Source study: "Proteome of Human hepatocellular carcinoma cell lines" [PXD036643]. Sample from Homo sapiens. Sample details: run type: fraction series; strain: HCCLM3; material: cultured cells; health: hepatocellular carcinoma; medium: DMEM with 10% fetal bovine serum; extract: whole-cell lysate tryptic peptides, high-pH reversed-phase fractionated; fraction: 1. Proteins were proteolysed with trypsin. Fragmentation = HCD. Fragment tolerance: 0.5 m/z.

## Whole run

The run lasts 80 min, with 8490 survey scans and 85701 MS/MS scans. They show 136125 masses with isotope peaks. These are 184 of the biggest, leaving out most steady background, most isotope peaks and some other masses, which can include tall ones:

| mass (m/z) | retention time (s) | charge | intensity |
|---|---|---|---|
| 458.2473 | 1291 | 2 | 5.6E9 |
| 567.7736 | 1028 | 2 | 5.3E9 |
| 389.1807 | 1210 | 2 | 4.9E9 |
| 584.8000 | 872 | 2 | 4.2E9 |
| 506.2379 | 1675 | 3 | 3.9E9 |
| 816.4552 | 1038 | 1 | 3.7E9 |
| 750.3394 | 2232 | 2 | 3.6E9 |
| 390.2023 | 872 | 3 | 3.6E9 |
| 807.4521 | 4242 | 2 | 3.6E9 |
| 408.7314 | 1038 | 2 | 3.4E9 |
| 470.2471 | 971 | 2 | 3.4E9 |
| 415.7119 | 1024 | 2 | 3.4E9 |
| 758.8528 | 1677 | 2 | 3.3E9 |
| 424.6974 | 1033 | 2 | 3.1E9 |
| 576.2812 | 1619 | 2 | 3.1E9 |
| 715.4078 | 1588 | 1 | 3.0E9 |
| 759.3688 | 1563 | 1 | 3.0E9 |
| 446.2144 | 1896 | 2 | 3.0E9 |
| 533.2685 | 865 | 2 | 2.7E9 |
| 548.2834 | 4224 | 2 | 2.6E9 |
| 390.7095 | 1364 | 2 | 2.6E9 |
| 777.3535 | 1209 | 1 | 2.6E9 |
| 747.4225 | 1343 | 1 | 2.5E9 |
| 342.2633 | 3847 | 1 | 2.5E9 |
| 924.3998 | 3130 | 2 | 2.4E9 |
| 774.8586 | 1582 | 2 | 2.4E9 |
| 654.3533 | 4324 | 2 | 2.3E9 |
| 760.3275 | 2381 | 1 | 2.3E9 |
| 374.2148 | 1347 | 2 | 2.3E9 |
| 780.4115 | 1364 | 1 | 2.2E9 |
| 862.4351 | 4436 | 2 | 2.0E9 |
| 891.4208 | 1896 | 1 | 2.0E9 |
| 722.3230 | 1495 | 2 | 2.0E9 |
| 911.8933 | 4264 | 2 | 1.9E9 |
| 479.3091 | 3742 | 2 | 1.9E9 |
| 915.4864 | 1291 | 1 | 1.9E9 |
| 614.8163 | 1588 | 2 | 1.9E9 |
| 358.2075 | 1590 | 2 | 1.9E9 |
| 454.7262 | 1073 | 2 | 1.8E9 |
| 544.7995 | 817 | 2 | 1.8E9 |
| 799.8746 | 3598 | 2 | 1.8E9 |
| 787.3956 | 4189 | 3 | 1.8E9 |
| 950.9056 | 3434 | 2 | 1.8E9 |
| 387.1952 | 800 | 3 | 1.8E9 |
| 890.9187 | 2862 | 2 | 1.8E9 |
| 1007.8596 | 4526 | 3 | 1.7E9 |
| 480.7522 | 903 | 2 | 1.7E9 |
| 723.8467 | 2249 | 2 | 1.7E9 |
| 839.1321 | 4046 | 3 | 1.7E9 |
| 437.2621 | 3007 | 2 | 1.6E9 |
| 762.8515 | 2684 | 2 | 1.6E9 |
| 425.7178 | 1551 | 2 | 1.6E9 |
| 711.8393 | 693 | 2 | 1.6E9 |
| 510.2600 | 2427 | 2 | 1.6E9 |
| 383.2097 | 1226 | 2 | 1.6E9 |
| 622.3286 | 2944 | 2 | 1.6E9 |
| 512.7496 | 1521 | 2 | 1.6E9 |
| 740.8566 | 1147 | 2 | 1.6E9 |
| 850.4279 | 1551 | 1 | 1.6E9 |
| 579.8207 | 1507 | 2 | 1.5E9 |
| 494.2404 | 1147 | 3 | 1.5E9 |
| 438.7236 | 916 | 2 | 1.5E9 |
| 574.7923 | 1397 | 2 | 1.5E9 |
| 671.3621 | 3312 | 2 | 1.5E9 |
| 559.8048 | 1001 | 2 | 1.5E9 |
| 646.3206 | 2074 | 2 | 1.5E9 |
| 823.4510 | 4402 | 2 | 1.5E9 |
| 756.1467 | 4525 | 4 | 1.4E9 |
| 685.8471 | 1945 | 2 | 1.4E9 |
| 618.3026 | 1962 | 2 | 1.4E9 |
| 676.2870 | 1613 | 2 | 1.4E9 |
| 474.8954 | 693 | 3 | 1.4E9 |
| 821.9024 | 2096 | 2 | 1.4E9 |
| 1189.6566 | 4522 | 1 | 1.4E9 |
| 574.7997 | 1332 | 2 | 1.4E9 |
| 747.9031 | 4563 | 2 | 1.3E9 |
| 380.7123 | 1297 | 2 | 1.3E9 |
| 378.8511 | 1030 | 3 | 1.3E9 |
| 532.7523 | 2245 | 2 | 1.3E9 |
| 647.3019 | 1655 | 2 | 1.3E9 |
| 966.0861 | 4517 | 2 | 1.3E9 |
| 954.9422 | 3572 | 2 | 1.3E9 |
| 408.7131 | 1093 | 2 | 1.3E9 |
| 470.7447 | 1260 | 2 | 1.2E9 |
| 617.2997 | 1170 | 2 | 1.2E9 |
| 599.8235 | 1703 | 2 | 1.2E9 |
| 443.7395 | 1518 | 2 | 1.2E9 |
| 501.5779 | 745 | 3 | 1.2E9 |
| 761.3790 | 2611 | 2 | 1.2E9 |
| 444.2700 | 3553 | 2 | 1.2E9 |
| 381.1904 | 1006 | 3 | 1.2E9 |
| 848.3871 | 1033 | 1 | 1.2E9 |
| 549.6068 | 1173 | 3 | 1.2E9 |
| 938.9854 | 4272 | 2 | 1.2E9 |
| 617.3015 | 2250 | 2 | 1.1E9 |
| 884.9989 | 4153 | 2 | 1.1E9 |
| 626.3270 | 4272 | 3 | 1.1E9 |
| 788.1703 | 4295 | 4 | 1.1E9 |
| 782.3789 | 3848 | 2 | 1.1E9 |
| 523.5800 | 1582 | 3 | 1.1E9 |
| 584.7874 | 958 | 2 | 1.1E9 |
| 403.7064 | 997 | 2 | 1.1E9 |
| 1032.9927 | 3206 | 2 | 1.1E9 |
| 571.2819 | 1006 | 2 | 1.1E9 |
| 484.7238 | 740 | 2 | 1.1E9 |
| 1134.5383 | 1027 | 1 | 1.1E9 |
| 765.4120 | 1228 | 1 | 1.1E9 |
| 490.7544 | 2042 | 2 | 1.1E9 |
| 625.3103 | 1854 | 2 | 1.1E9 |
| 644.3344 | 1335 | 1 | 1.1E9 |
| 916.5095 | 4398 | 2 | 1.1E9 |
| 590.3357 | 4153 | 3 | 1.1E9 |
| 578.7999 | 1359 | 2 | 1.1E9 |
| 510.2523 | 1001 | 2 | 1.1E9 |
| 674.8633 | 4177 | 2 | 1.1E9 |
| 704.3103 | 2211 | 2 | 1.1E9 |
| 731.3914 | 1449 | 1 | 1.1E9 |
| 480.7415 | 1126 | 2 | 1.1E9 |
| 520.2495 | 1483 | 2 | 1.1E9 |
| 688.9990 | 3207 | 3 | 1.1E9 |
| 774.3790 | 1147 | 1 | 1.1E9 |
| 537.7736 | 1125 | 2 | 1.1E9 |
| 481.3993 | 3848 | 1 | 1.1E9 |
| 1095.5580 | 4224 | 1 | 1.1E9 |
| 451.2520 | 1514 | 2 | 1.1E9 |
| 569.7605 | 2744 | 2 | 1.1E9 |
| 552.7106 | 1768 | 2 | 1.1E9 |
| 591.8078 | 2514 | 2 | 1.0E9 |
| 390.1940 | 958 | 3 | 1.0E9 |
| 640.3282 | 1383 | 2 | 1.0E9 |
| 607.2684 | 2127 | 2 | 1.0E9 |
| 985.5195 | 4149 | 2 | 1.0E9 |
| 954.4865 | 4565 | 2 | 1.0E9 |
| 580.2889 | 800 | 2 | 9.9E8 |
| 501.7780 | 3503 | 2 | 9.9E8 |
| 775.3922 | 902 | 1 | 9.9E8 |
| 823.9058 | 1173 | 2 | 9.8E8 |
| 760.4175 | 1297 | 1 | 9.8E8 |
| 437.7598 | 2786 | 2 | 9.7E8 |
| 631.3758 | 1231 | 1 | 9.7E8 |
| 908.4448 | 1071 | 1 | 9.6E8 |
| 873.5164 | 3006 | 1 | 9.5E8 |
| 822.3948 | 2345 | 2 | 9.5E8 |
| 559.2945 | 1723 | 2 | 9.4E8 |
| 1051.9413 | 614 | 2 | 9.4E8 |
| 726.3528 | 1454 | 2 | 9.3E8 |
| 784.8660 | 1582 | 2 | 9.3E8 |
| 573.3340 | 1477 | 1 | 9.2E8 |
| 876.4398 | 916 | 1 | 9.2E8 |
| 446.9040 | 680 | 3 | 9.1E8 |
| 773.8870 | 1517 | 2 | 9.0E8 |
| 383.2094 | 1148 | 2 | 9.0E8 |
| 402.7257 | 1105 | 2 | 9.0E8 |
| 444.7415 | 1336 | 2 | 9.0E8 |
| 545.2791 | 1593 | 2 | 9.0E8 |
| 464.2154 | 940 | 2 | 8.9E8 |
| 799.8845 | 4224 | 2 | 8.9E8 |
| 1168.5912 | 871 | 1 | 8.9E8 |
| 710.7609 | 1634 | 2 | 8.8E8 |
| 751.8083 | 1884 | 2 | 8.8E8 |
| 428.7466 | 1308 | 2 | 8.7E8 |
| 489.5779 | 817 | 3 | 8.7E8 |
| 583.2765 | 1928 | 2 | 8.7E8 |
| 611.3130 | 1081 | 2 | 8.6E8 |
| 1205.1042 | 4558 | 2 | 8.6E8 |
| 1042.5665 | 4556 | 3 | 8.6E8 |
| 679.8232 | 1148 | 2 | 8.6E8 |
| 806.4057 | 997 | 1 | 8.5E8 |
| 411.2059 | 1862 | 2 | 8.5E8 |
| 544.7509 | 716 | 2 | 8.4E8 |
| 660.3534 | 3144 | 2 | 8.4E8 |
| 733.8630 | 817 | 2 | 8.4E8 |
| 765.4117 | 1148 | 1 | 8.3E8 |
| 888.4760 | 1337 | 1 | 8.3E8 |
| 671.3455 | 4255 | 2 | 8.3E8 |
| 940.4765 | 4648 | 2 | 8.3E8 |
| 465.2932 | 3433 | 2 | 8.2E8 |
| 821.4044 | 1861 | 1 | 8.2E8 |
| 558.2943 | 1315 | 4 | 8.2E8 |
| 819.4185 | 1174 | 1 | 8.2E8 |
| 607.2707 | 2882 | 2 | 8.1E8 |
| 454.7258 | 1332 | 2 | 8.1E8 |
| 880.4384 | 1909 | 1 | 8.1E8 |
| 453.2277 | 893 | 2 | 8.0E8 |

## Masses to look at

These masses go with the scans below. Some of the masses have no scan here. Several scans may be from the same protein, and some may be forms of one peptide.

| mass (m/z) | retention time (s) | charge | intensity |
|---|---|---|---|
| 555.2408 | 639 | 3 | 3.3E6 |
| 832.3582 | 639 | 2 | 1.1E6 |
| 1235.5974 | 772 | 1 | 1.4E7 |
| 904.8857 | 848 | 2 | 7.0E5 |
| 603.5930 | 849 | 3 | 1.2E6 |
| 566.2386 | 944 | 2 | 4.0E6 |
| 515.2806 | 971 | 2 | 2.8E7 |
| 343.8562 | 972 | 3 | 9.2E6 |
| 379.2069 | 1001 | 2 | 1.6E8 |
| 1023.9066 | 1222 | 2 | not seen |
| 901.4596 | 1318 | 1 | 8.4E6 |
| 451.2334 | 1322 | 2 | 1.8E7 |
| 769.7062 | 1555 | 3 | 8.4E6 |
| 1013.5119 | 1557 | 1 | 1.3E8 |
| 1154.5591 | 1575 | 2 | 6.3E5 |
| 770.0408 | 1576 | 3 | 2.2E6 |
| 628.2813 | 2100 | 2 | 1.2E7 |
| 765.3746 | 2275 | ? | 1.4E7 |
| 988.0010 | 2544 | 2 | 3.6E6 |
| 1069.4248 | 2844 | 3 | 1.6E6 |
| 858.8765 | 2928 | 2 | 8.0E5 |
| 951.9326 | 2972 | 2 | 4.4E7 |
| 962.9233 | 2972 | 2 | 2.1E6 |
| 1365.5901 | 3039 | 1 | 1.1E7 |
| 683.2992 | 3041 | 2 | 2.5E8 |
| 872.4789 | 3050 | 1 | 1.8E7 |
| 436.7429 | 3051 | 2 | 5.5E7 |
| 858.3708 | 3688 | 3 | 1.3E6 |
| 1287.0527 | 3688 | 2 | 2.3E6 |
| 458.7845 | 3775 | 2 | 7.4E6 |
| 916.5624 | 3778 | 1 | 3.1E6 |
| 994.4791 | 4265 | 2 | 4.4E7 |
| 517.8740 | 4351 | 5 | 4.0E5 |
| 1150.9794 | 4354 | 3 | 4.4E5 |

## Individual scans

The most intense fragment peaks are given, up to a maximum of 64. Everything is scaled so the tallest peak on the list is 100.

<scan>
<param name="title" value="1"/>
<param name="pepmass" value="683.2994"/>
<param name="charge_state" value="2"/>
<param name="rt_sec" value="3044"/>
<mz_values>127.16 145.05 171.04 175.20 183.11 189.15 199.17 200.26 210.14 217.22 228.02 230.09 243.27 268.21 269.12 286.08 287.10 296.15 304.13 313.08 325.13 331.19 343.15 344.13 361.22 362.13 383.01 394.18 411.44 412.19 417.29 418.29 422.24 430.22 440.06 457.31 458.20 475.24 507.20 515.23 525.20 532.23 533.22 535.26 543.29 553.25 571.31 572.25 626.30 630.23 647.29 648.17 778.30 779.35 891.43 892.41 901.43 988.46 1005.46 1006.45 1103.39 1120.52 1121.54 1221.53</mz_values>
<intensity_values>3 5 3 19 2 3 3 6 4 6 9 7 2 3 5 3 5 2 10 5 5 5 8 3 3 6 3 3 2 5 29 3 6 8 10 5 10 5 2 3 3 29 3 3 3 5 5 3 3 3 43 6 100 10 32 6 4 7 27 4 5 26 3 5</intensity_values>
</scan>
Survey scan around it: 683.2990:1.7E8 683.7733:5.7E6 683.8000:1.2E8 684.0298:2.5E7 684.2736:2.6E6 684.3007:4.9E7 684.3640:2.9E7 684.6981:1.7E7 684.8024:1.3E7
Peak identities:
- 175.20: y1 +R
- 304.13: y2 +E
- 417.29: y3 +I
- 532.23: y4 +D
- 647.29: y5 +D
- 778.30: y6 +M
- 891.43: y7 +L
- 1005.46: y8 +N
- 1120.52: y9 +D
- 1221.53: y10 +T
- 145.05: b2 +GS
- 361.22: b4 +TD
- 475.24: b5 +N
- 286.08: y2-H2O
- 287.10: y2-NH3
- 515.23: y4-NH3
- 630.23: y5-NH3
- 988.46: y8-NH3
- 1103.39: y9-NH3
- 127.16: b2-H2O
- 228.02: b3-H2O
- 343.15: b4-H2O
- 457.31: b5-H2O
- 458.20: b5-NH3
- 571.31: b6-NH3
- 418.29: y3 isotope
- 533.22: y4 isotope
- 648.17: y5 isotope
- 779.35: y6 isotope
- 892.41: y7 isotope
- 1006.45: y8 isotope
- 1121.54: y9 isotope
Best hit: GSTDNLMDDIER
Confidence: 99%
Protein: T-complex protein 1 subunit theta (CCT8, P50990)

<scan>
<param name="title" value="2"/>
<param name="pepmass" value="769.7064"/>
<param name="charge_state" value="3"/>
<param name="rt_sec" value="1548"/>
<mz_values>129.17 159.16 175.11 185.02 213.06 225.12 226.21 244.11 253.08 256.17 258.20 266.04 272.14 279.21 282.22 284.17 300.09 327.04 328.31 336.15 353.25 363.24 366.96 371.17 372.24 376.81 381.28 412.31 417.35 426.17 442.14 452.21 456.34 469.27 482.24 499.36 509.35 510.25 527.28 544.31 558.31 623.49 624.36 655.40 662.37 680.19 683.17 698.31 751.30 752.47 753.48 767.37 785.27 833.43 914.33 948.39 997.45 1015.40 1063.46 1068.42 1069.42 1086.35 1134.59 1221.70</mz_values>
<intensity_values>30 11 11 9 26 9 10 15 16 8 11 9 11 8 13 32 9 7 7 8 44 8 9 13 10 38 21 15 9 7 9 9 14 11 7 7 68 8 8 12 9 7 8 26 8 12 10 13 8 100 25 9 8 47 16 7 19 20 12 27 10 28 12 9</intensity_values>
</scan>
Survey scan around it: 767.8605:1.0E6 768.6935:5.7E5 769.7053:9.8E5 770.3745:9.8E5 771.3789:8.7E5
Peak identities:
- 244.11: y2 +PK
- 372.24: y3 +K
- 558.31: y5 +SV
- 655.40: y6 +P
- 328.31: y6(2+)
- 752.47: y7 +P
- 376.81: y7(2+)
- 1221.70: y12
- 253.08: b2 +DH
- 469.27: b4 +TD
- 698.31: b6 +QT
- 785.27: b7 +S
- 914.33: b8 +E
- 1015.40: b9 +T
- 1086.35: b10 +A
- 129.17: y1-H2O
- 833.43: y8-H2O
- 336.15: b3-H2O
- 767.37: b7-H2O
- 997.45: b9-H2O
- 1068.42: b10-H2O
- 225.12: a2
- 226.21: y2-H2O or b4-H2O(2+)
- 753.48: y7 isotope
Best hit: DHTDQTSETAPDASVPPSVKPK
Confidence: 99%
Protein: (E3-independent) E2 ubiquitin-conjugating enzyme (UBE2O, Q9C0C9)

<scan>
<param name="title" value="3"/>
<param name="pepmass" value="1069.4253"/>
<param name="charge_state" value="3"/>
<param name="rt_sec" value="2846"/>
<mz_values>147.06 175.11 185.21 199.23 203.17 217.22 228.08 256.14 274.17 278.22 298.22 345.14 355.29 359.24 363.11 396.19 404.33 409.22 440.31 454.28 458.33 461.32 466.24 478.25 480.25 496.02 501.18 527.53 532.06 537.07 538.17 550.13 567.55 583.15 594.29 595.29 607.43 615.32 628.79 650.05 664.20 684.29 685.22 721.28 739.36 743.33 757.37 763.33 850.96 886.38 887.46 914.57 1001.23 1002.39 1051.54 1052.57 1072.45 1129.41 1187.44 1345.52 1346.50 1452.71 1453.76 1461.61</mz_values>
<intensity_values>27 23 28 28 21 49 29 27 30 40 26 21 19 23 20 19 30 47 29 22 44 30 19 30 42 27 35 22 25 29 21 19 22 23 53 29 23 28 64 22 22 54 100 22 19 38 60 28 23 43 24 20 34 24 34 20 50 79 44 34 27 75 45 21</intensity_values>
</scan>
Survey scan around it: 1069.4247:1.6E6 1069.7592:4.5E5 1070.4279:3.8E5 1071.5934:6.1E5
Peak identities:
- 147.06: y1 +K
- 278.22: y2 +M
- 480.25: y4 +AM
- 594.29: y5 +N
- 1129.41: y10
- 185.21: b2 +SP
- 583.15: b6
- 501.18: b10(2+)
- 1187.44: b12 +AD
- 478.25: b5-H2O
- 409.22: y3 or b4
- 537.07: b11(2+) or y9(2+)
- 739.36: b8-H2O or y6-H2O
- 757.37: y6 or b8
- 886.38: y7 or b9
- 1072.45: y9 or b11
- 1345.52: y12 or b14
Best hit: SPSHSSSSEDADSASELADSEGGEEYNAMMK isolated at M+1
Confidence: 98%
Protein: Nucleolar protein 8 (NOL8, Q76FK4)

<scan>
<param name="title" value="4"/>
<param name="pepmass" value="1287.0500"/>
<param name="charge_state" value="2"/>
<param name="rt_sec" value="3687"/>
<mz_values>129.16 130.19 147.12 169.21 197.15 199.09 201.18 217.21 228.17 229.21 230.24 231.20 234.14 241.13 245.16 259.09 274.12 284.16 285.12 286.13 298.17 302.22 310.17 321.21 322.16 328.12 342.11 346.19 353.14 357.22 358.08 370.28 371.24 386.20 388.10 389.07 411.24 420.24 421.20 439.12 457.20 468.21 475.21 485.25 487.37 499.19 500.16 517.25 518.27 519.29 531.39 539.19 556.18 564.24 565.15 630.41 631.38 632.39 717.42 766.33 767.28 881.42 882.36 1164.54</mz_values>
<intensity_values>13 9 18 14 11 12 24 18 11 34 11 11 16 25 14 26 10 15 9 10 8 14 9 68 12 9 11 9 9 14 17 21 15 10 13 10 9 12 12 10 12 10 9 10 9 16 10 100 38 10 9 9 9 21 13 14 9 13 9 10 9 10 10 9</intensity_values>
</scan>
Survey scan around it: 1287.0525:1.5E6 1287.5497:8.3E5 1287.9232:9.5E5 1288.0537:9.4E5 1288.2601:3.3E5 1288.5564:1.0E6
Peak identities:
- 147.12: y1 +K
- 234.14: y2 +S
- 321.21: y3 +S
- 420.24: y4 +V
- 517.25: y5 +P
- 630.41: y6 +L
- 717.42: y7 +S
- 229.21: b2 +VE
- 358.08: b3 +E
- 129.16: y1-H2O
- 556.18: b5-H2O
- 201.18: a2
- 518.27: y5 isotope
Best hit: VEEESTGDPFGFDSDDESLPVSSK
Confidence: 90%
Protein: Wings apart-like protein homolog (WAPL, Q7Z5K2)

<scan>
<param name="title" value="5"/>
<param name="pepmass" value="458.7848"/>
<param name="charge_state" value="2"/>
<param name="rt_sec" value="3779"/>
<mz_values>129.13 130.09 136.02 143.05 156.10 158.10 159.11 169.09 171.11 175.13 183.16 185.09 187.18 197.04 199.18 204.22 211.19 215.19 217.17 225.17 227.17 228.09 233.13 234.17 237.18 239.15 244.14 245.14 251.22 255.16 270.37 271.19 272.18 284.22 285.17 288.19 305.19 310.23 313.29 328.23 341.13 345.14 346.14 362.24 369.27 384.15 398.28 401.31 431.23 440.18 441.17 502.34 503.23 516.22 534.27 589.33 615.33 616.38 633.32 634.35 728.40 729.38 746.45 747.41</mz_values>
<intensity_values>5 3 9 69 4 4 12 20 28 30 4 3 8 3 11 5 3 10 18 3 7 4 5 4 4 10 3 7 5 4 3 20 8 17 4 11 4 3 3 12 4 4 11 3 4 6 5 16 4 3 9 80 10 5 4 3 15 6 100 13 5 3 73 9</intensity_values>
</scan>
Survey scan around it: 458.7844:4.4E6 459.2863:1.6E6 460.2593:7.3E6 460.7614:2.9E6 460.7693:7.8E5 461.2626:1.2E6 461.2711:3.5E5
Peak identities:
- 175.13: y1 +R
- 288.19: y2 +I
- 401.31: y3 +I
- 502.34: y4 +T
- 633.32: y5 +M
- 746.45: y6 +L
- 171.11: b2 +GL
- 284.22: b3 +L
- 516.22: b5 +MT
- 158.10: y1-NH3
- 271.19: y2-NH3
- 615.33: y5-H2O
- 728.40: y6-H2O
- 143.05: a2
- 503.23: y4 isotope
- 634.35: y5 isotope
- 747.41: y6 isotope
Best hit: GLLMTIIR
Confidence: 99%
Protein: Coatomer subunit beta (COPB1, P53618)

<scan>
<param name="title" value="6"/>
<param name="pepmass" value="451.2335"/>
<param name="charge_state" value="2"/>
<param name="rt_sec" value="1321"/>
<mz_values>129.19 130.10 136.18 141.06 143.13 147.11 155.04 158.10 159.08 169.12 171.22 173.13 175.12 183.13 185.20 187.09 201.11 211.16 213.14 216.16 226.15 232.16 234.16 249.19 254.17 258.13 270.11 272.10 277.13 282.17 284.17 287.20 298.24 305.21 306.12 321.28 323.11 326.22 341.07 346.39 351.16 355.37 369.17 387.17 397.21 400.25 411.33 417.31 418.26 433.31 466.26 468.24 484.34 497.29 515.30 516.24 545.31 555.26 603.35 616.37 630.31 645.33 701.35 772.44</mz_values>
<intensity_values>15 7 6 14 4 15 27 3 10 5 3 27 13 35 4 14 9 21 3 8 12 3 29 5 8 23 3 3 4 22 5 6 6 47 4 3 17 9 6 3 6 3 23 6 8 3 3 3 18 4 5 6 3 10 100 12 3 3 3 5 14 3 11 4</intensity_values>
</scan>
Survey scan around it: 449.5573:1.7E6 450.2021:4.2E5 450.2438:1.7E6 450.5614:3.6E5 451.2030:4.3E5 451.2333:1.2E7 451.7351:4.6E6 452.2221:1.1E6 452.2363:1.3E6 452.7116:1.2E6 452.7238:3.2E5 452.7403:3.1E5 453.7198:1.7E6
Peak identities:
- 147.11: y1 +K
- 234.16: y2 +S
- 305.21: y3 +A
- 418.26: y4 +L
- 515.30: y5 +P
- 258.13: y5(2+)
- 630.31: y6 +D
- 701.35: y7 +A
- 351.16: y7(2+)
- 772.44: y8 +A
- 201.11: b2 +EA
- 272.10: b3 +A
- 387.17: b4 +D
- 484.34: b5 +P
- 129.19: y1-H2O
- 216.16: y2-H2O
- 287.20: y3-H2O
- 400.25: y4-H2O
- 497.29: y5-H2O
- 183.13: b2-H2O
- 254.17: b3-H2O
- 369.17: b4-H2O
- 466.26: b5-H2O
- 173.13: a2
- 516.24: y5 isotope
Best hit: EAADPLASK
Confidence: 99%
Protein: Coatomer subunit beta (COPB1, P53618)

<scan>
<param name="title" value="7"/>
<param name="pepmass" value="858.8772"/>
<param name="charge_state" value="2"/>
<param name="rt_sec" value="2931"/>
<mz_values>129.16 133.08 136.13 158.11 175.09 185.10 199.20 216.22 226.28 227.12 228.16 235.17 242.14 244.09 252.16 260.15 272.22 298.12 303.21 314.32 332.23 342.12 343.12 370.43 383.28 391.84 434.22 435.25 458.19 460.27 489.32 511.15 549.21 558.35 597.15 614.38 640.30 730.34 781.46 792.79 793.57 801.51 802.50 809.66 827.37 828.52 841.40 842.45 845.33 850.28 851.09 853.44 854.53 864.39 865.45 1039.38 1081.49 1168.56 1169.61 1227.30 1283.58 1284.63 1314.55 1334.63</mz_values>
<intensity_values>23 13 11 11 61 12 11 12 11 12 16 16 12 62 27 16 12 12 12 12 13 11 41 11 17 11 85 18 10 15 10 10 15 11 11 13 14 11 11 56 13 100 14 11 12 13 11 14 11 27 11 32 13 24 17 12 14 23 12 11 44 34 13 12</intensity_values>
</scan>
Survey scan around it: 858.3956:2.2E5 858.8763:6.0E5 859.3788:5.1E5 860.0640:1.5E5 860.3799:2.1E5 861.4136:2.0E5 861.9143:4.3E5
Peak identities:
- 175.09: y1 +R
- 303.21: y2 +Q
- 434.22: y3 +M
- 549.21: y4 +D
- 864.39: y7 +SVE
- 801.51: y13(2+)
- 244.09: b2 +DQ
- 343.12: b3 +V
- 853.44: b7
- 1039.38: b9 +SV
- 1168.56: b10 +E
- 1283.58: b11 +D
- 158.11: y1-NH3
- 227.12: b2-NH3
- 216.22: a2
- 136.13: Y immonium
- 435.25: y3 isotope
- 854.53: b7 isotope
- 865.45: y7 isotope
- 1169.61: b10 isotope
- 1284.63: b11 isotope
Best hit: DQVIYPDSVEDMQR + a sodium ion in place of a proton (+21.982 Da) (site open)
Confidence: 90%
Protein: ATP-binding cassette sub-family D member 1 (ABCD1, P33897)

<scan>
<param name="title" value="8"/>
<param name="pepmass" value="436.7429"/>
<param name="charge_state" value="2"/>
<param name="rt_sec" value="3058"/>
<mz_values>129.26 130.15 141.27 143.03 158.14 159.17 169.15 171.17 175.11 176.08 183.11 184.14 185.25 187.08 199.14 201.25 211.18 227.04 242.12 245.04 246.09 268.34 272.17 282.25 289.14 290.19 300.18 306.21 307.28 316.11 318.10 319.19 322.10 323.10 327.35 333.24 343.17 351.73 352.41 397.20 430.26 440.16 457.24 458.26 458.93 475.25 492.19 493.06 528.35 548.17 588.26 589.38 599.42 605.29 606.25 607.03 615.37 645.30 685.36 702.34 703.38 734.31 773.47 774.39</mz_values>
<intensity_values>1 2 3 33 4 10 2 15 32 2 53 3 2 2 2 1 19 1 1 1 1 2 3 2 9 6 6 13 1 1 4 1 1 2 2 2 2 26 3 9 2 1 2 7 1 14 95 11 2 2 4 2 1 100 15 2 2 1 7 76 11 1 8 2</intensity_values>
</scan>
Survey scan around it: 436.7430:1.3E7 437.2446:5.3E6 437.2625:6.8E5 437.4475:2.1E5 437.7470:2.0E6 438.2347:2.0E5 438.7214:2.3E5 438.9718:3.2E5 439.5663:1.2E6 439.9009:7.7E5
Peak identities:
- 175.11: y1 +R
- 306.21: y2 +M
- 492.19: y3 +W
- 605.29: y4 +L
- 702.34: y5 +P
- 351.73: y5(2+)
- 773.47: y6 +A
- 171.17: b2 +VA
- 158.14: y1-NH3
- 289.14: y2-NH3
- 475.25: y3-NH3
- 588.26: y4-NH3
- 685.36: y5-NH3
- 143.03: a2
- 159.17: W immonium
- 493.06: y3 isotope
- 589.38: y4-NH3 isotope
- 606.25: y4 isotope
- 703.38: y5 isotope
- 774.39: y6 isotope
Best hit: VAPLWMR
Confidence: 99%
Protein: Isoform B of Solute carrier family 25 member 3 (SLC25A3, Q00325-2) (or a close relative)

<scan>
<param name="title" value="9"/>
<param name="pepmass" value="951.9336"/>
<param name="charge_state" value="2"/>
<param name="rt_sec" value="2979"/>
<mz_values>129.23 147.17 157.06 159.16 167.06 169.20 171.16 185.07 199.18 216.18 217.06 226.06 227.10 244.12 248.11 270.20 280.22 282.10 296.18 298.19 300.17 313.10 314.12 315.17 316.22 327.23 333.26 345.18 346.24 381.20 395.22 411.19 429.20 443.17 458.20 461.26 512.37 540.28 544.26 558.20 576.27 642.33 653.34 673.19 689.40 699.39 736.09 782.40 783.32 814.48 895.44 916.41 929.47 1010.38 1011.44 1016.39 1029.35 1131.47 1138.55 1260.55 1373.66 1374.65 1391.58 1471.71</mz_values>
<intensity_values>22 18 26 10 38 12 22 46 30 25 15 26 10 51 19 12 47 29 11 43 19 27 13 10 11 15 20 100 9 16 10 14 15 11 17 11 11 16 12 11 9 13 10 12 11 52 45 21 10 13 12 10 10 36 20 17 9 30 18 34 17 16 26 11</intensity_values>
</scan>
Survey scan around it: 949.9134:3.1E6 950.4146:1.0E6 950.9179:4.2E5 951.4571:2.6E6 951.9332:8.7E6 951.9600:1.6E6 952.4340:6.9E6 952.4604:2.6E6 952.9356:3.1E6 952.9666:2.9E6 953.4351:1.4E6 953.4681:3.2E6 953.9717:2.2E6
Peak identities:
- 147.17: y1 +K
- 248.11: y2 +T
- 345.18: y3 +P
- 458.20: y4 +L
- 642.33: y6 +PS
- 699.39: y7 +G
- 814.48: y8 +D
- 929.47: y9 +D
- 1016.39: y10 +S
- 1131.47: y11 +D
- 1260.55: y12 +E
- 1391.58: y13 +M
- 512.37: b5
- 327.23: y3-H2O
- 381.20: b4-H2O
Best hit: VDPSLMEDSDDGPSLPTK
Confidence: 99%
Protein: Protein RER1 (RER1, O15258)

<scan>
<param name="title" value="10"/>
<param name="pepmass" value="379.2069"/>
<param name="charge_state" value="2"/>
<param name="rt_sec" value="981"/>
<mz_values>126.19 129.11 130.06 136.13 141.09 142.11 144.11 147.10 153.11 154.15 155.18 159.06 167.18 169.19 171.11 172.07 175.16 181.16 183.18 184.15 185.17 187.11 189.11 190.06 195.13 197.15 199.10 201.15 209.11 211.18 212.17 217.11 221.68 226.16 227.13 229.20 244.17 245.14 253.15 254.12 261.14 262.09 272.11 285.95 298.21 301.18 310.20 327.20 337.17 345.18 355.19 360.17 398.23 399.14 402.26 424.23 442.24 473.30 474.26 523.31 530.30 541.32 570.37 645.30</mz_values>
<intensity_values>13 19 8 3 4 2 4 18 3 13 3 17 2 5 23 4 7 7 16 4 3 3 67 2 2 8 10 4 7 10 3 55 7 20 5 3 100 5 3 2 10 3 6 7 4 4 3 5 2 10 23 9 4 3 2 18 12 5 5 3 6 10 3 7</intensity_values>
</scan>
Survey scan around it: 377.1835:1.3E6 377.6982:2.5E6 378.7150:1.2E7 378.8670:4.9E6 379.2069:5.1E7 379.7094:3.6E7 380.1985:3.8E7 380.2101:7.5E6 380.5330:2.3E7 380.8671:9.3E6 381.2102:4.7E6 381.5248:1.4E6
Peak identities:
- 147.10: y1 +K
- 244.17: y2 +P
- 541.32: y5 +SPL
- 217.11: b2 +ES
- 129.11: y1-H2O
- 226.16: y2-H2O
- 523.31: y5-H2O
- 199.10: b2-H2O
- 189.11: a2
Best hit: ESSPLPK
Confidence: 75%
Protein: Zinc finger protein 532 (ZNF532, Q9HCE3), if the peptide is right

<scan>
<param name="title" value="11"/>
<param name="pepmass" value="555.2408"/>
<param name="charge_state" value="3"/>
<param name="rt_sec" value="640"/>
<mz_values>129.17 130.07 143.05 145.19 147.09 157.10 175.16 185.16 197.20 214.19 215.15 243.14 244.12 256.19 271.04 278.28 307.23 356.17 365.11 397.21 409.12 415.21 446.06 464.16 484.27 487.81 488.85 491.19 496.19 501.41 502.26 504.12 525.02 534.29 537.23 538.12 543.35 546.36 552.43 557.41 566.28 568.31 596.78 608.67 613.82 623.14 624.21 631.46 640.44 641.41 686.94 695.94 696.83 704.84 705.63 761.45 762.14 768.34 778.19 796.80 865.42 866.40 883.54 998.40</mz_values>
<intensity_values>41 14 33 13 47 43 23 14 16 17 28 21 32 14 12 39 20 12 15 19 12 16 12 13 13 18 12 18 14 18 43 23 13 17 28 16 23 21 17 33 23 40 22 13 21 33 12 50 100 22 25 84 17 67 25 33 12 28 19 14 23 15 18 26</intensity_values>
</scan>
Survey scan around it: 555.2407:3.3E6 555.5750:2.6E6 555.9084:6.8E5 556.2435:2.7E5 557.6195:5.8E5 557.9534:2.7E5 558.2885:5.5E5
Peak identities:
- 147.09: y1 +K
- 278.28: y2 +M
- 415.21: y3 +H
- 502.26: y4 +S
- 768.34: y6 +HE
- 998.40: y8 +DD
- 568.31: y9(2+) +H
- 596.78: y10(2+) +G
- 640.44: y11(2+) +S
- 704.84: y12(2+) +E
- 761.45: y13(2+) +I
- 796.80: y14(2+) +A
- 143.05: b2 +AA
- 256.19: b3 +I
- 397.21: y3-H2O
- 484.27: y4-H2O
- 631.46: y5 or y11-H2O(2+)
Best hit: AAIESGHDDHESHMK
Confidence: 99%
Protein: Zinc finger protein 532 (ZNF532, Q9HCE3)

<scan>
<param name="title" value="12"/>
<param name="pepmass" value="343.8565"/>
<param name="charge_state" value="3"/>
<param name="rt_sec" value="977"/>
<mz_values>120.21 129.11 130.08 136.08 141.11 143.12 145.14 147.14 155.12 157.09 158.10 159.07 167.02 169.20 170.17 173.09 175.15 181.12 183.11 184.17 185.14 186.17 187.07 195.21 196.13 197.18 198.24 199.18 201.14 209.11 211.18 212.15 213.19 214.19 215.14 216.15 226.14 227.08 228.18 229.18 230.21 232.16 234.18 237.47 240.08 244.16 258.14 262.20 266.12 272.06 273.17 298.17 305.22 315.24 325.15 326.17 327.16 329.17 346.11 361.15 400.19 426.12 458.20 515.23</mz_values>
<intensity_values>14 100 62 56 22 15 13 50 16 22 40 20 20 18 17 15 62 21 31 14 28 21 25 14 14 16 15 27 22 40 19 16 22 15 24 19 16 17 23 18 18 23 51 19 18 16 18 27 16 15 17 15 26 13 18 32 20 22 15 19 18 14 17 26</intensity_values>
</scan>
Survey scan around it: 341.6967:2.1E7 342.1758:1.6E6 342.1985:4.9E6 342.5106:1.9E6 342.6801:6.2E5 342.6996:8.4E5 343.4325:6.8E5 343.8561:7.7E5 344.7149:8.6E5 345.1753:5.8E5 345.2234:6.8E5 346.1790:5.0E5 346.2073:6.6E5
Against scan 6, this peptide measures about 128.10 Da heavier. The peaks in common include that scan's y1, y2 and y3. Moved by the same mass: scan 6's b2 to 329.17 (b3 here), b3 to 400.19 (b4 here).
Peak identities:
- 147.14: y1 +K
- 234.18: y2 +S
- 305.22: y3 +A
- 329.17: b3 +KEA
- 400.19: b4 +A
- 129.11: y1-H2O
- 515.23: b5 or y5
Best hit: KEAADPLASK
Confidence: 99%
Protein: Coatomer subunit beta (COPB1, P53618)

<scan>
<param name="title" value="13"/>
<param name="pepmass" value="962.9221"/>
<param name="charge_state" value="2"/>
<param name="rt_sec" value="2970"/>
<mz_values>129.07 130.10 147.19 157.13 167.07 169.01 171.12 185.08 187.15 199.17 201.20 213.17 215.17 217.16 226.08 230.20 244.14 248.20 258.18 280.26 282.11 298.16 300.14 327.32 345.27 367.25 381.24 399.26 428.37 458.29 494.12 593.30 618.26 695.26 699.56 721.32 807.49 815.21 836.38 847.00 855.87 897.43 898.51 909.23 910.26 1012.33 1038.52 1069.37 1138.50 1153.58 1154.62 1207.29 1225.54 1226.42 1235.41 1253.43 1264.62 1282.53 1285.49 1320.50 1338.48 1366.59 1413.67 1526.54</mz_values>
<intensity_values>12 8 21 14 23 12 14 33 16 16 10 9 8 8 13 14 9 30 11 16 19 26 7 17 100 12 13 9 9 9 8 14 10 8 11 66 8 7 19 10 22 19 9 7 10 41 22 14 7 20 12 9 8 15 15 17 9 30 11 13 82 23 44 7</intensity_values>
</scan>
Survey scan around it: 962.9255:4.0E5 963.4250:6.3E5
Against scan 9, the neutral mass is about 21.98 Da heavier. The peaks in common include that scan's y1, y2, y3, y4 and y7. Shifted by that mass: that scan's y8 to 836.38, y10 to 1038.52, y11 to 1153.58, y12 to 1282.53, y13 to 1413.67.
Peak identities:
- 147.19: y1 +K
- 248.20: y2 +T
- 345.27: y3 +P
- 458.29: y4 +L
- 699.56: y7 +GPS
- 836.38: y8 +D[Cation:Na]
- 1038.52: y10 +SD
- 1153.58: y11 +D
- 1282.53: y12 +E
- 1413.67: y13 +M
- 1526.54: y14 +L
- 807.49: y15(2+) +S
- 855.87: y16(2+) +P
- 215.17: b2 +VD
- 399.26: b4 +PS
- 1226.42: b11
- 129.07: y1-H2O
- 230.20: y2-H2O
- 327.32: y3-H2O
- 1264.62: y12-H2O
- 381.24: b4-H2O
- 494.12: b5-H2O
- 187.15: a2
- 1154.62: y11 isotope
Best hit: VDPSLMEDSDDGPSLPTK with a sodium ion in place of a proton (+21.982 Da) (unlocalised)
Confidence: 90%
Protein: Protein RER1 (RER1, O15258)

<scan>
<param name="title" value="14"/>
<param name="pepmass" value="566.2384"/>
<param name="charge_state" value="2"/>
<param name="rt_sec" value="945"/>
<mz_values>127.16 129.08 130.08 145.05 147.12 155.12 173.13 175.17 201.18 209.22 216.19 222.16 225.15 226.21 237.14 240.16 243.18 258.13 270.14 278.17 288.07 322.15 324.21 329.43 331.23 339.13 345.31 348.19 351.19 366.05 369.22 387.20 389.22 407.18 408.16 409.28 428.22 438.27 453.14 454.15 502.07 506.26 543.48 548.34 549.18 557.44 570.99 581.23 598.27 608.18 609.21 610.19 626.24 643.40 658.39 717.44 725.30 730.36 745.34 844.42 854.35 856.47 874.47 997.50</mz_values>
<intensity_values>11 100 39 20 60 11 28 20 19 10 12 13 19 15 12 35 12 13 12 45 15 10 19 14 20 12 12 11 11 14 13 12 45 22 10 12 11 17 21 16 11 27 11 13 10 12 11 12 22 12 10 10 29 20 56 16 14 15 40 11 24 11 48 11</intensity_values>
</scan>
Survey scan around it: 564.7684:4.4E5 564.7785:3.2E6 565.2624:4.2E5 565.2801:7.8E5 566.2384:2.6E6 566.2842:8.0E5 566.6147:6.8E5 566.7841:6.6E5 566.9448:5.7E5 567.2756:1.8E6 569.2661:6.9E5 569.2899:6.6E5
Peak identities:
- 147.12: y1 +K
- 278.17: y2 +M
- 407.18: y3 +E
- 506.26: y4 +V
- 643.40: y5 +H
- 322.15: y5(2+)
- 730.36: y6 +S
- 844.42: y7 +N
- 173.13: b2 +DG
- 288.07: b3 +D
- 626.24: b6 +NSH
- 725.30: b7 +V
- 854.35: b8 +E
- 129.08: y1-H2O
- 389.22: y3-H2O
- 155.12: b2-H2O
- 270.14: b3-H2O
- 608.18: b6-H2O
- 145.05: a2
- 598.27: a6
- 557.44: precursor-H2O(2+)
Best hit: DGDNSHVEMK
Confidence: 99%
Protein: Transferrin receptor protein 1 (TFRC, P02786)

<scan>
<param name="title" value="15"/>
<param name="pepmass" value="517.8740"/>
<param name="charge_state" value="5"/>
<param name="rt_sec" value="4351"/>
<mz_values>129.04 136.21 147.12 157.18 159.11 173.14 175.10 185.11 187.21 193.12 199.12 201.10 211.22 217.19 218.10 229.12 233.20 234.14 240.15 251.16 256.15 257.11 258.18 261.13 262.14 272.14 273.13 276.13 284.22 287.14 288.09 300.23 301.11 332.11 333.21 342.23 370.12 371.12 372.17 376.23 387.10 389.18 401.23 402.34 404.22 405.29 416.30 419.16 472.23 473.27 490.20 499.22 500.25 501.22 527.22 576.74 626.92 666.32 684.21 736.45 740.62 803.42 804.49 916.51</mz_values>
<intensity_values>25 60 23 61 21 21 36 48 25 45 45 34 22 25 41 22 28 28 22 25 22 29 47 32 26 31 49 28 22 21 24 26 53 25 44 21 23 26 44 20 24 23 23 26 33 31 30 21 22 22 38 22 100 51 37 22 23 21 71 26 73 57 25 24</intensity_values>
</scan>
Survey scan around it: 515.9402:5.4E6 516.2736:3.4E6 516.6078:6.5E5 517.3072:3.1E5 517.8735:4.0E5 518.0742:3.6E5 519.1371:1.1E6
Peak identities:
- 175.10: y1 +R
- 416.30: y3 +LQ
- 666.32: y5 +HI
- 803.42: y6 +H
- 402.34: y6(2+)
- 916.51: y7 +L
- 684.21: y11(2+)
- 740.62: y12(2+) +L
- 157.18: y1-H2O
- 419.16: b4-H2O
- 193.12: a2
- 136.21: Y immonium
- 804.49: y6 isotope
Best hit: GYSEQDLEAILDVVHLHHILQR
Confidence: 90%
Protein: ATP-binding cassette sub-family D member 1 (ABCD1, P33897)

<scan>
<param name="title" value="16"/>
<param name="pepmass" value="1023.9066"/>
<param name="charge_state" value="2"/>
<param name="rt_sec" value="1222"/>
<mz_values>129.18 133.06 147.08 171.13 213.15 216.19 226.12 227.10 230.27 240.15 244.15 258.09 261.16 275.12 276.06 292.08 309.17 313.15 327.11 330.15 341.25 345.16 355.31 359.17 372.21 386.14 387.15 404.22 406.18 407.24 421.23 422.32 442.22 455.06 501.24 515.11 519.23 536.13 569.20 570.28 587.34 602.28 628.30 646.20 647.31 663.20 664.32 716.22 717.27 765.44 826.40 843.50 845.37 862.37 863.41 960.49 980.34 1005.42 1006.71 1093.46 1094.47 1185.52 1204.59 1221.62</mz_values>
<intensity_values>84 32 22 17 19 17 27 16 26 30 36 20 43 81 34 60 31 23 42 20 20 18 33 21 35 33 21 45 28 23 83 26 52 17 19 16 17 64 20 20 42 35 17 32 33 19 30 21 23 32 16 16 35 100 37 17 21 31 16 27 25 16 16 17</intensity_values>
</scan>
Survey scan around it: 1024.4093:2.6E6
Peak identities:
- 147.08: y1 +K
- 261.16: y2 +N
- 421.23: y3 +C[Carbamidomethyl]
- 536.13: y4 +D
- 664.32: y5 +Q
- 765.44: y6 +T
- 862.37: y7 +P
- 1093.46: y9 +AC[Carbamidomethyl]
- 1221.62: y10 +Q
- 258.09: b2 +KE
- 372.21: b3 +N
- 663.20: b5 +C[Carbamidomethyl]M
- 826.40: b6 +Y
- 1185.52: b9 +QAC[Carbamidomethyl]
- 129.18: y1-H2O
- 244.15: y2-NH3
- 404.22: y3-NH3
- 519.23: y4-NH3
- 845.37: y7-NH3
- 240.15: b2-H2O
- 515.11: b4-NH3
- 646.20: b5-NH3
- 230.27: a2
- 422.32: y3 isotope
- 863.41: y7 isotope
Best hit: KENC[Carbamidomethyl]MYQAC[Carbamidomethyl]PTQDC[Carbamidomethyl]NK
Confidence: 99%
Protein: Replication protein A 70 kDa DNA-binding subunit (RPA1, P27694)

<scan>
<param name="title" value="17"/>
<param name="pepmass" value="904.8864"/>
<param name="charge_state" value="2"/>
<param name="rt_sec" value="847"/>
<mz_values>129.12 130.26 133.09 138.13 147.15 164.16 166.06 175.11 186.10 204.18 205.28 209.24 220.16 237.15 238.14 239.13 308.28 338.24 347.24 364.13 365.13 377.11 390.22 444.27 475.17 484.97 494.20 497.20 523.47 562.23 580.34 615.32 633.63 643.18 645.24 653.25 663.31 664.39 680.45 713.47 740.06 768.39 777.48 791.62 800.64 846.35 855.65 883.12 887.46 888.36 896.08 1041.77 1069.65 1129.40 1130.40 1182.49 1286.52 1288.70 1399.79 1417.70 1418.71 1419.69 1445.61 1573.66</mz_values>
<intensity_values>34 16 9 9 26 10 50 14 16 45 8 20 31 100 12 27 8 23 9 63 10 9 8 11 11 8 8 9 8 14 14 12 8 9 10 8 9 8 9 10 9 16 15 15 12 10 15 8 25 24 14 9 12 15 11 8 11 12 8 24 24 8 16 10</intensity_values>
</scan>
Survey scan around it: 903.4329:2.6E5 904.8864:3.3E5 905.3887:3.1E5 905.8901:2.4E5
Peak identities:
- 147.15: y1 +K
- 204.18: y2 +G
- 364.13: y3 +C[Carbamidomethyl]
- 580.34: y5 +SE
- 1129.40: y9
- 855.65: y14(2+)
- 237.15: b2 +VH
- 338.24: b3 +T
- 680.45: b6 +GER
- 777.48: b7 +P
- 1069.65: b9 +YE
- 615.32: b10(2+) +C[Carbamidomethyl]
- 1445.61: b12 +SE
- 129.12: y1-H2O
- 186.10: y2-H2O
- 347.24: y3-NH3
- 475.17: y4-H2O
- 562.23: y5-H2O
- 663.31: b6-NH3
- 209.24: a2
- 1417.70: a12
- 896.08: precursor-H2O(2+)
- 365.13: y3 isotope
- 1130.40: y9 isotope
Best hit: VHTGERPYEC[Carbamidomethyl]SEC[Carbamidomethyl]GK
Confidence: 99%
Protein: Zinc finger protein 134 (ZNF134, P52741) (or a close relative)

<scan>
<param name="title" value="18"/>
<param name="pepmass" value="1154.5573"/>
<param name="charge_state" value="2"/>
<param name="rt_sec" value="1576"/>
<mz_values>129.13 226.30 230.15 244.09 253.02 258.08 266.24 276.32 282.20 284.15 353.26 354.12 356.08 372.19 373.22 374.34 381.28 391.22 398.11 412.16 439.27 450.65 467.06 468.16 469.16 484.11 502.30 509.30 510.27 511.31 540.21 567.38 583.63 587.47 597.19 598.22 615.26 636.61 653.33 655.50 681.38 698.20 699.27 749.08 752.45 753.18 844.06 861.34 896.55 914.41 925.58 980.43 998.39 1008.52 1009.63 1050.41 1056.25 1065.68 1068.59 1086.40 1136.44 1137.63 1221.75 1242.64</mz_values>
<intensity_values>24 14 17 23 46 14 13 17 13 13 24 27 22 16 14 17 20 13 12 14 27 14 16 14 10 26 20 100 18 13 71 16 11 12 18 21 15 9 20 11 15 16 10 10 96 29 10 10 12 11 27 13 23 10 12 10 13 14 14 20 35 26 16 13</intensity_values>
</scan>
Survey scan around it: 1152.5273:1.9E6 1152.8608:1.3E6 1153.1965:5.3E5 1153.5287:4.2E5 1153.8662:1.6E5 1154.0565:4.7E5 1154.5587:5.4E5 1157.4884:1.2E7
Peak identities:
- 244.09: y2 +PK
- 372.19: y3 +K
- 655.50: y6 +PSV
- 752.45: y7 +P
- 1009.63: y10 +ASV
- 1221.75: y12 +PD
- 253.02: b2 +DH
- 354.12: b3 +T
- 469.16: b4 +D
- 597.19: b5 +Q
- 698.20: b6 +T
- 914.41: b8 +SE
- 1086.40: b10 +TA
- 129.13: y1-H2O
- 998.39: b9-NH3
Best hit: DHTDQTSETAPDASVPPSVKPK isolated at M+1
Confidence: 99%
Protein: (E3-independent) E2 ubiquitin-conjugating enzyme (UBE2O, Q9C0C9)

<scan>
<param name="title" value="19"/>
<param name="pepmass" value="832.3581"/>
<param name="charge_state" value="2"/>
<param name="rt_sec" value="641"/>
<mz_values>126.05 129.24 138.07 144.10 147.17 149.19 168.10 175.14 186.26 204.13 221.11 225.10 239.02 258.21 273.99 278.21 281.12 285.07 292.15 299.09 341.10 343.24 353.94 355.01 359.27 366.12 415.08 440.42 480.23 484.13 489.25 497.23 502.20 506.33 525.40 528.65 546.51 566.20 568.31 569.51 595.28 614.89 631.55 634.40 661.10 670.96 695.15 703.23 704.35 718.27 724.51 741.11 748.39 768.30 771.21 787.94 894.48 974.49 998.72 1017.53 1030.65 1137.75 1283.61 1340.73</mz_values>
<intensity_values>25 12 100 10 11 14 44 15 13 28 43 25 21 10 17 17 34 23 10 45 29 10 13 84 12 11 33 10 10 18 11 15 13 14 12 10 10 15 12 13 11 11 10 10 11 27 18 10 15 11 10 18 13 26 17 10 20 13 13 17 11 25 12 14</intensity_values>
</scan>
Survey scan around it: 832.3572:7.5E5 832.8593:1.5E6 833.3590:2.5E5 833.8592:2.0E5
Same neutral mass as scan 11, in a different charge state and at about the same time. Shared peaks include that scan's y1, y2, y3, y4, y6 and y9(2+).
Peak identities:
- 147.17: y1 +K
- 278.21: y2 +M
- 415.08: y3 +H
- 502.20: y4 +S
- 768.30: y6 +HE
- 568.31: y9(2+) +HDD
- 484.13: y4-H2O
Best hit: AAIESGHDDHESHMK
Confidence: 90%
Protein: Zinc finger protein 532 (ZNF532, Q9HCE3)

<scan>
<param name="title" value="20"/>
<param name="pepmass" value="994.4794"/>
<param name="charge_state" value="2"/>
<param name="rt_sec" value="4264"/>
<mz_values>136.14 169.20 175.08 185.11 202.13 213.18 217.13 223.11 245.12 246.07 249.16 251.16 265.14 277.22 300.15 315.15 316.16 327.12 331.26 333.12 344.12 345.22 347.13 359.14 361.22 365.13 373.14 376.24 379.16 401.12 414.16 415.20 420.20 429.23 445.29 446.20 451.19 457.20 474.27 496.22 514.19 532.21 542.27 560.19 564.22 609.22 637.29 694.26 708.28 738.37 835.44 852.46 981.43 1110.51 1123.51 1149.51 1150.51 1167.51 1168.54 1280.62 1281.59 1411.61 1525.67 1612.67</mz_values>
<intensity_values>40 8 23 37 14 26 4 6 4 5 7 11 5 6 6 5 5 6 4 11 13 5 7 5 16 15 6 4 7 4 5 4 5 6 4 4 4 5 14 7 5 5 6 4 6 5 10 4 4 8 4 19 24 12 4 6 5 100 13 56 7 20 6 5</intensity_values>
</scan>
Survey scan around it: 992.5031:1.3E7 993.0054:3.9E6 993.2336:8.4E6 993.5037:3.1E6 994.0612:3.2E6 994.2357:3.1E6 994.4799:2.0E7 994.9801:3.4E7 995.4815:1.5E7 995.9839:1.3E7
Peak identities:
- 175.08: y1 +R
- 361.22: y2 +W
- 474.27: y3 +L
- 637.29: y4 +Y
- 738.37: y5 +T
- 852.46: y6 +N
- 981.43: y7 +E
- 1110.51: y8 +E
- 1167.51: y9 +G
- 1280.62: y10 +L
- 1411.61: y11 +M
- 1525.67: y12 +N
- 1612.67: y13 +S
- 213.18: b2 +VL
- 376.24: b3 +Y
- 708.28: b6 +SNM
- 344.12: y2-NH3
- 457.20: y3-NH3
- 835.44: y6-NH3
- 1149.51: y9-H2O
- 359.14: b3-NH3
- 445.29: b4-H2O
- 446.20: b4-NH3
- 560.19: b5-NH3
- 185.11: a2
- 136.14: Y immonium
- 1168.54: y9 isotope
- 1281.59: y10 isotope
Best hit: VLYSNMLGEENTYLWR
Confidence: 99%
Protein: Isoform B of Solute carrier family 25 member 3 (SLC25A3, Q00325-2) (or a close relative)

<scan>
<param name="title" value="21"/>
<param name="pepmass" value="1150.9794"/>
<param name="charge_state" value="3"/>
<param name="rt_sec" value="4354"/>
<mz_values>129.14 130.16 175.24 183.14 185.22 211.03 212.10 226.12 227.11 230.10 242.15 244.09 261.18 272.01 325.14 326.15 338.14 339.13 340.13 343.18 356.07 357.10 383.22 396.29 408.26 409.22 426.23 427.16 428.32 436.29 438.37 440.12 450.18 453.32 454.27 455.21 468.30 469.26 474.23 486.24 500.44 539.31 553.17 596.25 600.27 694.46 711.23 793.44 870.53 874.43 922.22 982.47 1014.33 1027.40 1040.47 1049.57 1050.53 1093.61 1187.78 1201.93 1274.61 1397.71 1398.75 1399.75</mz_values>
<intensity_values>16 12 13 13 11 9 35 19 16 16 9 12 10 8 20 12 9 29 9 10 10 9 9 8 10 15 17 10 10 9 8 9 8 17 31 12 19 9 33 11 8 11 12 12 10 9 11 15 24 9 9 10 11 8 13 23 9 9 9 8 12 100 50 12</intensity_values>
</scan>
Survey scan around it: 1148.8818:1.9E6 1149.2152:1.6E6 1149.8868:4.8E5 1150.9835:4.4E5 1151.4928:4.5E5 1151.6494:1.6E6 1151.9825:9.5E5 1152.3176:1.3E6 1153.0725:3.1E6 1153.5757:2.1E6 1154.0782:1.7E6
Peak identities:
- 175.24: y1 +R
- 474.23: y4 +AVE
- 870.53: y8
- 1040.47: y10 +GI
- 1187.78: y11 +F
- 1397.71: y13 +PI
- 1201.93: y22(2+)
- 129.14: b2(2+) +KK
- 1049.57: b9
- 1274.61: b11 +PQ
- 694.46: b12(2+) +I
- 450.18: b4-NH3
- 793.44: a7
- 1050.53: b9 isotope
- 1398.75: y13 isotope
Best hit: KKPIQEPEVPQIDVPNLKPIFGIPLADAVER
Confidence: 90%
Protein: RalA-binding protein 1 (RALBP1, Q15311)

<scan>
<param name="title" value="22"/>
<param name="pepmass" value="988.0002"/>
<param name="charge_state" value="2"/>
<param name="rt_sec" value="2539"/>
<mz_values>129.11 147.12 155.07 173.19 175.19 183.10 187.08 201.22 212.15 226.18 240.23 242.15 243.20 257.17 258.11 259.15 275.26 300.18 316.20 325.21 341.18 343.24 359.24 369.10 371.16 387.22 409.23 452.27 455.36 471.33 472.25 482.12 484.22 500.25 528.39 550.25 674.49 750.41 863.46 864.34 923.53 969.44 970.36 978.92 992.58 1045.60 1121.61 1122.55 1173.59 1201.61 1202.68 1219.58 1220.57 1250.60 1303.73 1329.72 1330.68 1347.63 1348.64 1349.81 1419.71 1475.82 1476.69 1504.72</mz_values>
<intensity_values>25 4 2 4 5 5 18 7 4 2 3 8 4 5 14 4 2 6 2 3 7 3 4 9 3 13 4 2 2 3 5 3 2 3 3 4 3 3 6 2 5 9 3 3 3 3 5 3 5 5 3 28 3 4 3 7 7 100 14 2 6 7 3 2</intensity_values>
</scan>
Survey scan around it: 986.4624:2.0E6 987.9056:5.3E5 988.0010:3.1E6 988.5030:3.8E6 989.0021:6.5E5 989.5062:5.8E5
Peak identities: none
Best hit: not identified

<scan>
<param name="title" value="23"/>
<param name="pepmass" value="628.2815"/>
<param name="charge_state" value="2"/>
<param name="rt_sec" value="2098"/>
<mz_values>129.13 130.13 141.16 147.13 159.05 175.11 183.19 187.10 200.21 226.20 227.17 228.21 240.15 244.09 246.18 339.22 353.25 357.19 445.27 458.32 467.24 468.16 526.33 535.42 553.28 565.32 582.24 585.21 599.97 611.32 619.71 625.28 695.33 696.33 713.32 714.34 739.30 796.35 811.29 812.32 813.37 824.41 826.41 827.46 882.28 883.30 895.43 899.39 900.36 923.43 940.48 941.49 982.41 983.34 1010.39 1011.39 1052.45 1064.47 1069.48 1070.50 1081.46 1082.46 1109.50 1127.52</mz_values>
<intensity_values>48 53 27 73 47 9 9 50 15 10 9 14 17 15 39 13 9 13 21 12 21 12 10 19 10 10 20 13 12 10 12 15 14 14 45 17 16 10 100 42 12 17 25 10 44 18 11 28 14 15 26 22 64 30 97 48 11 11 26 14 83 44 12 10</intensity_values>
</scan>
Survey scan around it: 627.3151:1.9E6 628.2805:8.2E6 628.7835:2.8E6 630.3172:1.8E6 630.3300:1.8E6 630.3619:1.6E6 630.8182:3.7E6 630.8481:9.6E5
Peak identities:
- 147.13: y1 +K
- 246.18: y2 +V
- 445.27: y4 +AQ
- 582.24: y5 +D[Cation:Na]
- 713.32: y6 +M
- 826.41: y7 +L
- 940.48: y8 +N
- 1069.48: y9 +E
- 535.42: y9(2+)
- 599.97: y10(2+) +E
- 187.10: b2 +GE
- 811.29: b7
- 882.28: b8 +A
- 1010.39: b9 +Q
- 1109.50: b10 +V
- 129.13: y1-H2O
- 130.13: y1-NH3
- 228.21: y2-H2O
- 695.33: y6-H2O
- 696.33: y6-NH3
- 923.43: y8-NH3
- 1052.45: y9-NH3
- 159.05: a2
- 357.19: y3-NH3 or y6(2+)
- 714.34: y6 isotope
- 812.32: b7 isotope
- 827.46: y7 isotope
- 883.30: b8 isotope
- 1011.39: b9 isotope
- 1070.50: y9 isotope
Best hit: GEENLMDAQVK with a sodium ion in place of a proton (+21.982 Da) (unlocalised)
Confidence: 90%
Protein: T-complex protein 1 subunit theta (CCT8, P50990)

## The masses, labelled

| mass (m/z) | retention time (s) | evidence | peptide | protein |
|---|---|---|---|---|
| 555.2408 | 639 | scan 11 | AAIESGHDDHESHMK | ZNF532 |
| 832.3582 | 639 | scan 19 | AAIESGHDDHESHMK | ZNF532 |
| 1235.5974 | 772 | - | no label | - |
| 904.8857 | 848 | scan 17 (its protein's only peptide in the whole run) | VHTGERPYEC[Carbamidomethyl]SEC[Carbamidomethyl]GK | ZNF134 (or a close relative) (rests on one peptide) |
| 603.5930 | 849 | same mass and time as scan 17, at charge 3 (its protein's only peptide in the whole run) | VHTGERPYEC[Carbamidomethyl]SEC[Carbamidomethyl]GK | ZNF134 (or a close relative) (rests on one peptide) |
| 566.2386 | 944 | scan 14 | DGDNSHVEMK | TFRC |
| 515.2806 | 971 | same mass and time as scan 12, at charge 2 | KEAADPLASK | COPB1 |
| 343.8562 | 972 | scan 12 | KEAADPLASK | COPB1 |
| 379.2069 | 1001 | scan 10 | ESSPLPK (uncertain) | ZNF532, if the peptide is right |
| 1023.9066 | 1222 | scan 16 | KENC[Carbamidomethyl]MYQAC[Carbamidomethyl]PTQDC[Carbamidomethyl]NK | RPA1 |
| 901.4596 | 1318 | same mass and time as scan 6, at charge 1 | EAADPLASK | COPB1 |
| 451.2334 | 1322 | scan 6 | EAADPLASK | COPB1 |
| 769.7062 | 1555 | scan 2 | DHTDQTSETAPDASVPPSVKPK | UBE2O |
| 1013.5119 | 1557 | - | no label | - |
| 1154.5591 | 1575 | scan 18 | DHTDQTSETAPDASVPPSVKPK isolated at M+1 | UBE2O |
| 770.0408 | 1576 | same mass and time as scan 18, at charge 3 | DHTDQTSETAPDASVPPSVKPK isolated at M+1 | UBE2O |
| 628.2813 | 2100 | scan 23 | GEENLMDAQVK plus a sodium ion in place of a proton (+21.982 Da), site not determined | CCT8 |
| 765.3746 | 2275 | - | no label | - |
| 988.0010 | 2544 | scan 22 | no label | - |
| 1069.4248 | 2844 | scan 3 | SPSHSSSSEDADSASELADSEGGEEYNAMMK isolated at M+1 | NOL8 |
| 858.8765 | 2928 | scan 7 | DQVIYPDSVEDMQR, carrying a sodium ion in place of a proton (+21.982 Da) at an undetermined site | ABCD1 |
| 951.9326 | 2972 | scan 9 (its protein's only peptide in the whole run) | VDPSLMEDSDDGPSLPTK | RER1 (rests on one peptide) |
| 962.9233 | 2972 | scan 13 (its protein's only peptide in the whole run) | VDPSLMEDSDDGPSLPTK + a sodium ion in place of a proton (+21.982 Da) (site open) | RER1 (rests on one peptide) |
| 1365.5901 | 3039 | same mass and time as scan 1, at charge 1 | GSTDNLMDDIER | CCT8 |
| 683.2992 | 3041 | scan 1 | GSTDNLMDDIER | CCT8 |
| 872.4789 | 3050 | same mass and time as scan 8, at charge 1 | VAPLWMR | SLC25A3 (or a close relative) |
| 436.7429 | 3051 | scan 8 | VAPLWMR | SLC25A3 (or a close relative) |
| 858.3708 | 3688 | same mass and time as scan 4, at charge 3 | VEEESTGDPFGFDSDDESLPVSSK | WAPL |
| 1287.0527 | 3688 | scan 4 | VEEESTGDPFGFDSDDESLPVSSK | WAPL |
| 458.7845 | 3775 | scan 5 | GLLMTIIR | COPB1 |
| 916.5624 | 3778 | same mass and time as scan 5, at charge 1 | GLLMTIIR | COPB1 |
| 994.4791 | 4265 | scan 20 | VLYSNMLGEENTYLWR | SLC25A3 (or a close relative) |
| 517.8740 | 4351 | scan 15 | GYSEQDLEAILDVVHLHHILQR | ABCD1 |
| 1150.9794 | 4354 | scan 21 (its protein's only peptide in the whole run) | KKPIQEPEVPQIDVPNLKPIFGIPLADAVER | RALBP1 (rests on one peptide) |

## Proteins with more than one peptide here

- Scans 1 and 23: 2 peptides of T-complex protein 1 subunit theta (CCT8, P50990). These scans cover residues 271-281 and 379-390 of its 548 residues.
- Scans 5, 6 and 12: 3 peptides of Coatomer subunit beta (COPB1, P53618). These scans cover residues 57-64 and 703-712 of its 953 residues.
- Scans 7 and 15: 2 peptides of ATP-binding cassette sub-family D member 1 (ABCD1, P33897). These scans cover residues 555-568 and 570-591 of its 745 residues.
- Scans 8 and 20: 2 peptides of Isoform B of Solute carrier family 25 member 3 (SLC25A3, Q00325-2). These scans cover residues 145-160 and 219-225 of its 361 residues. Each could also come from a close relative.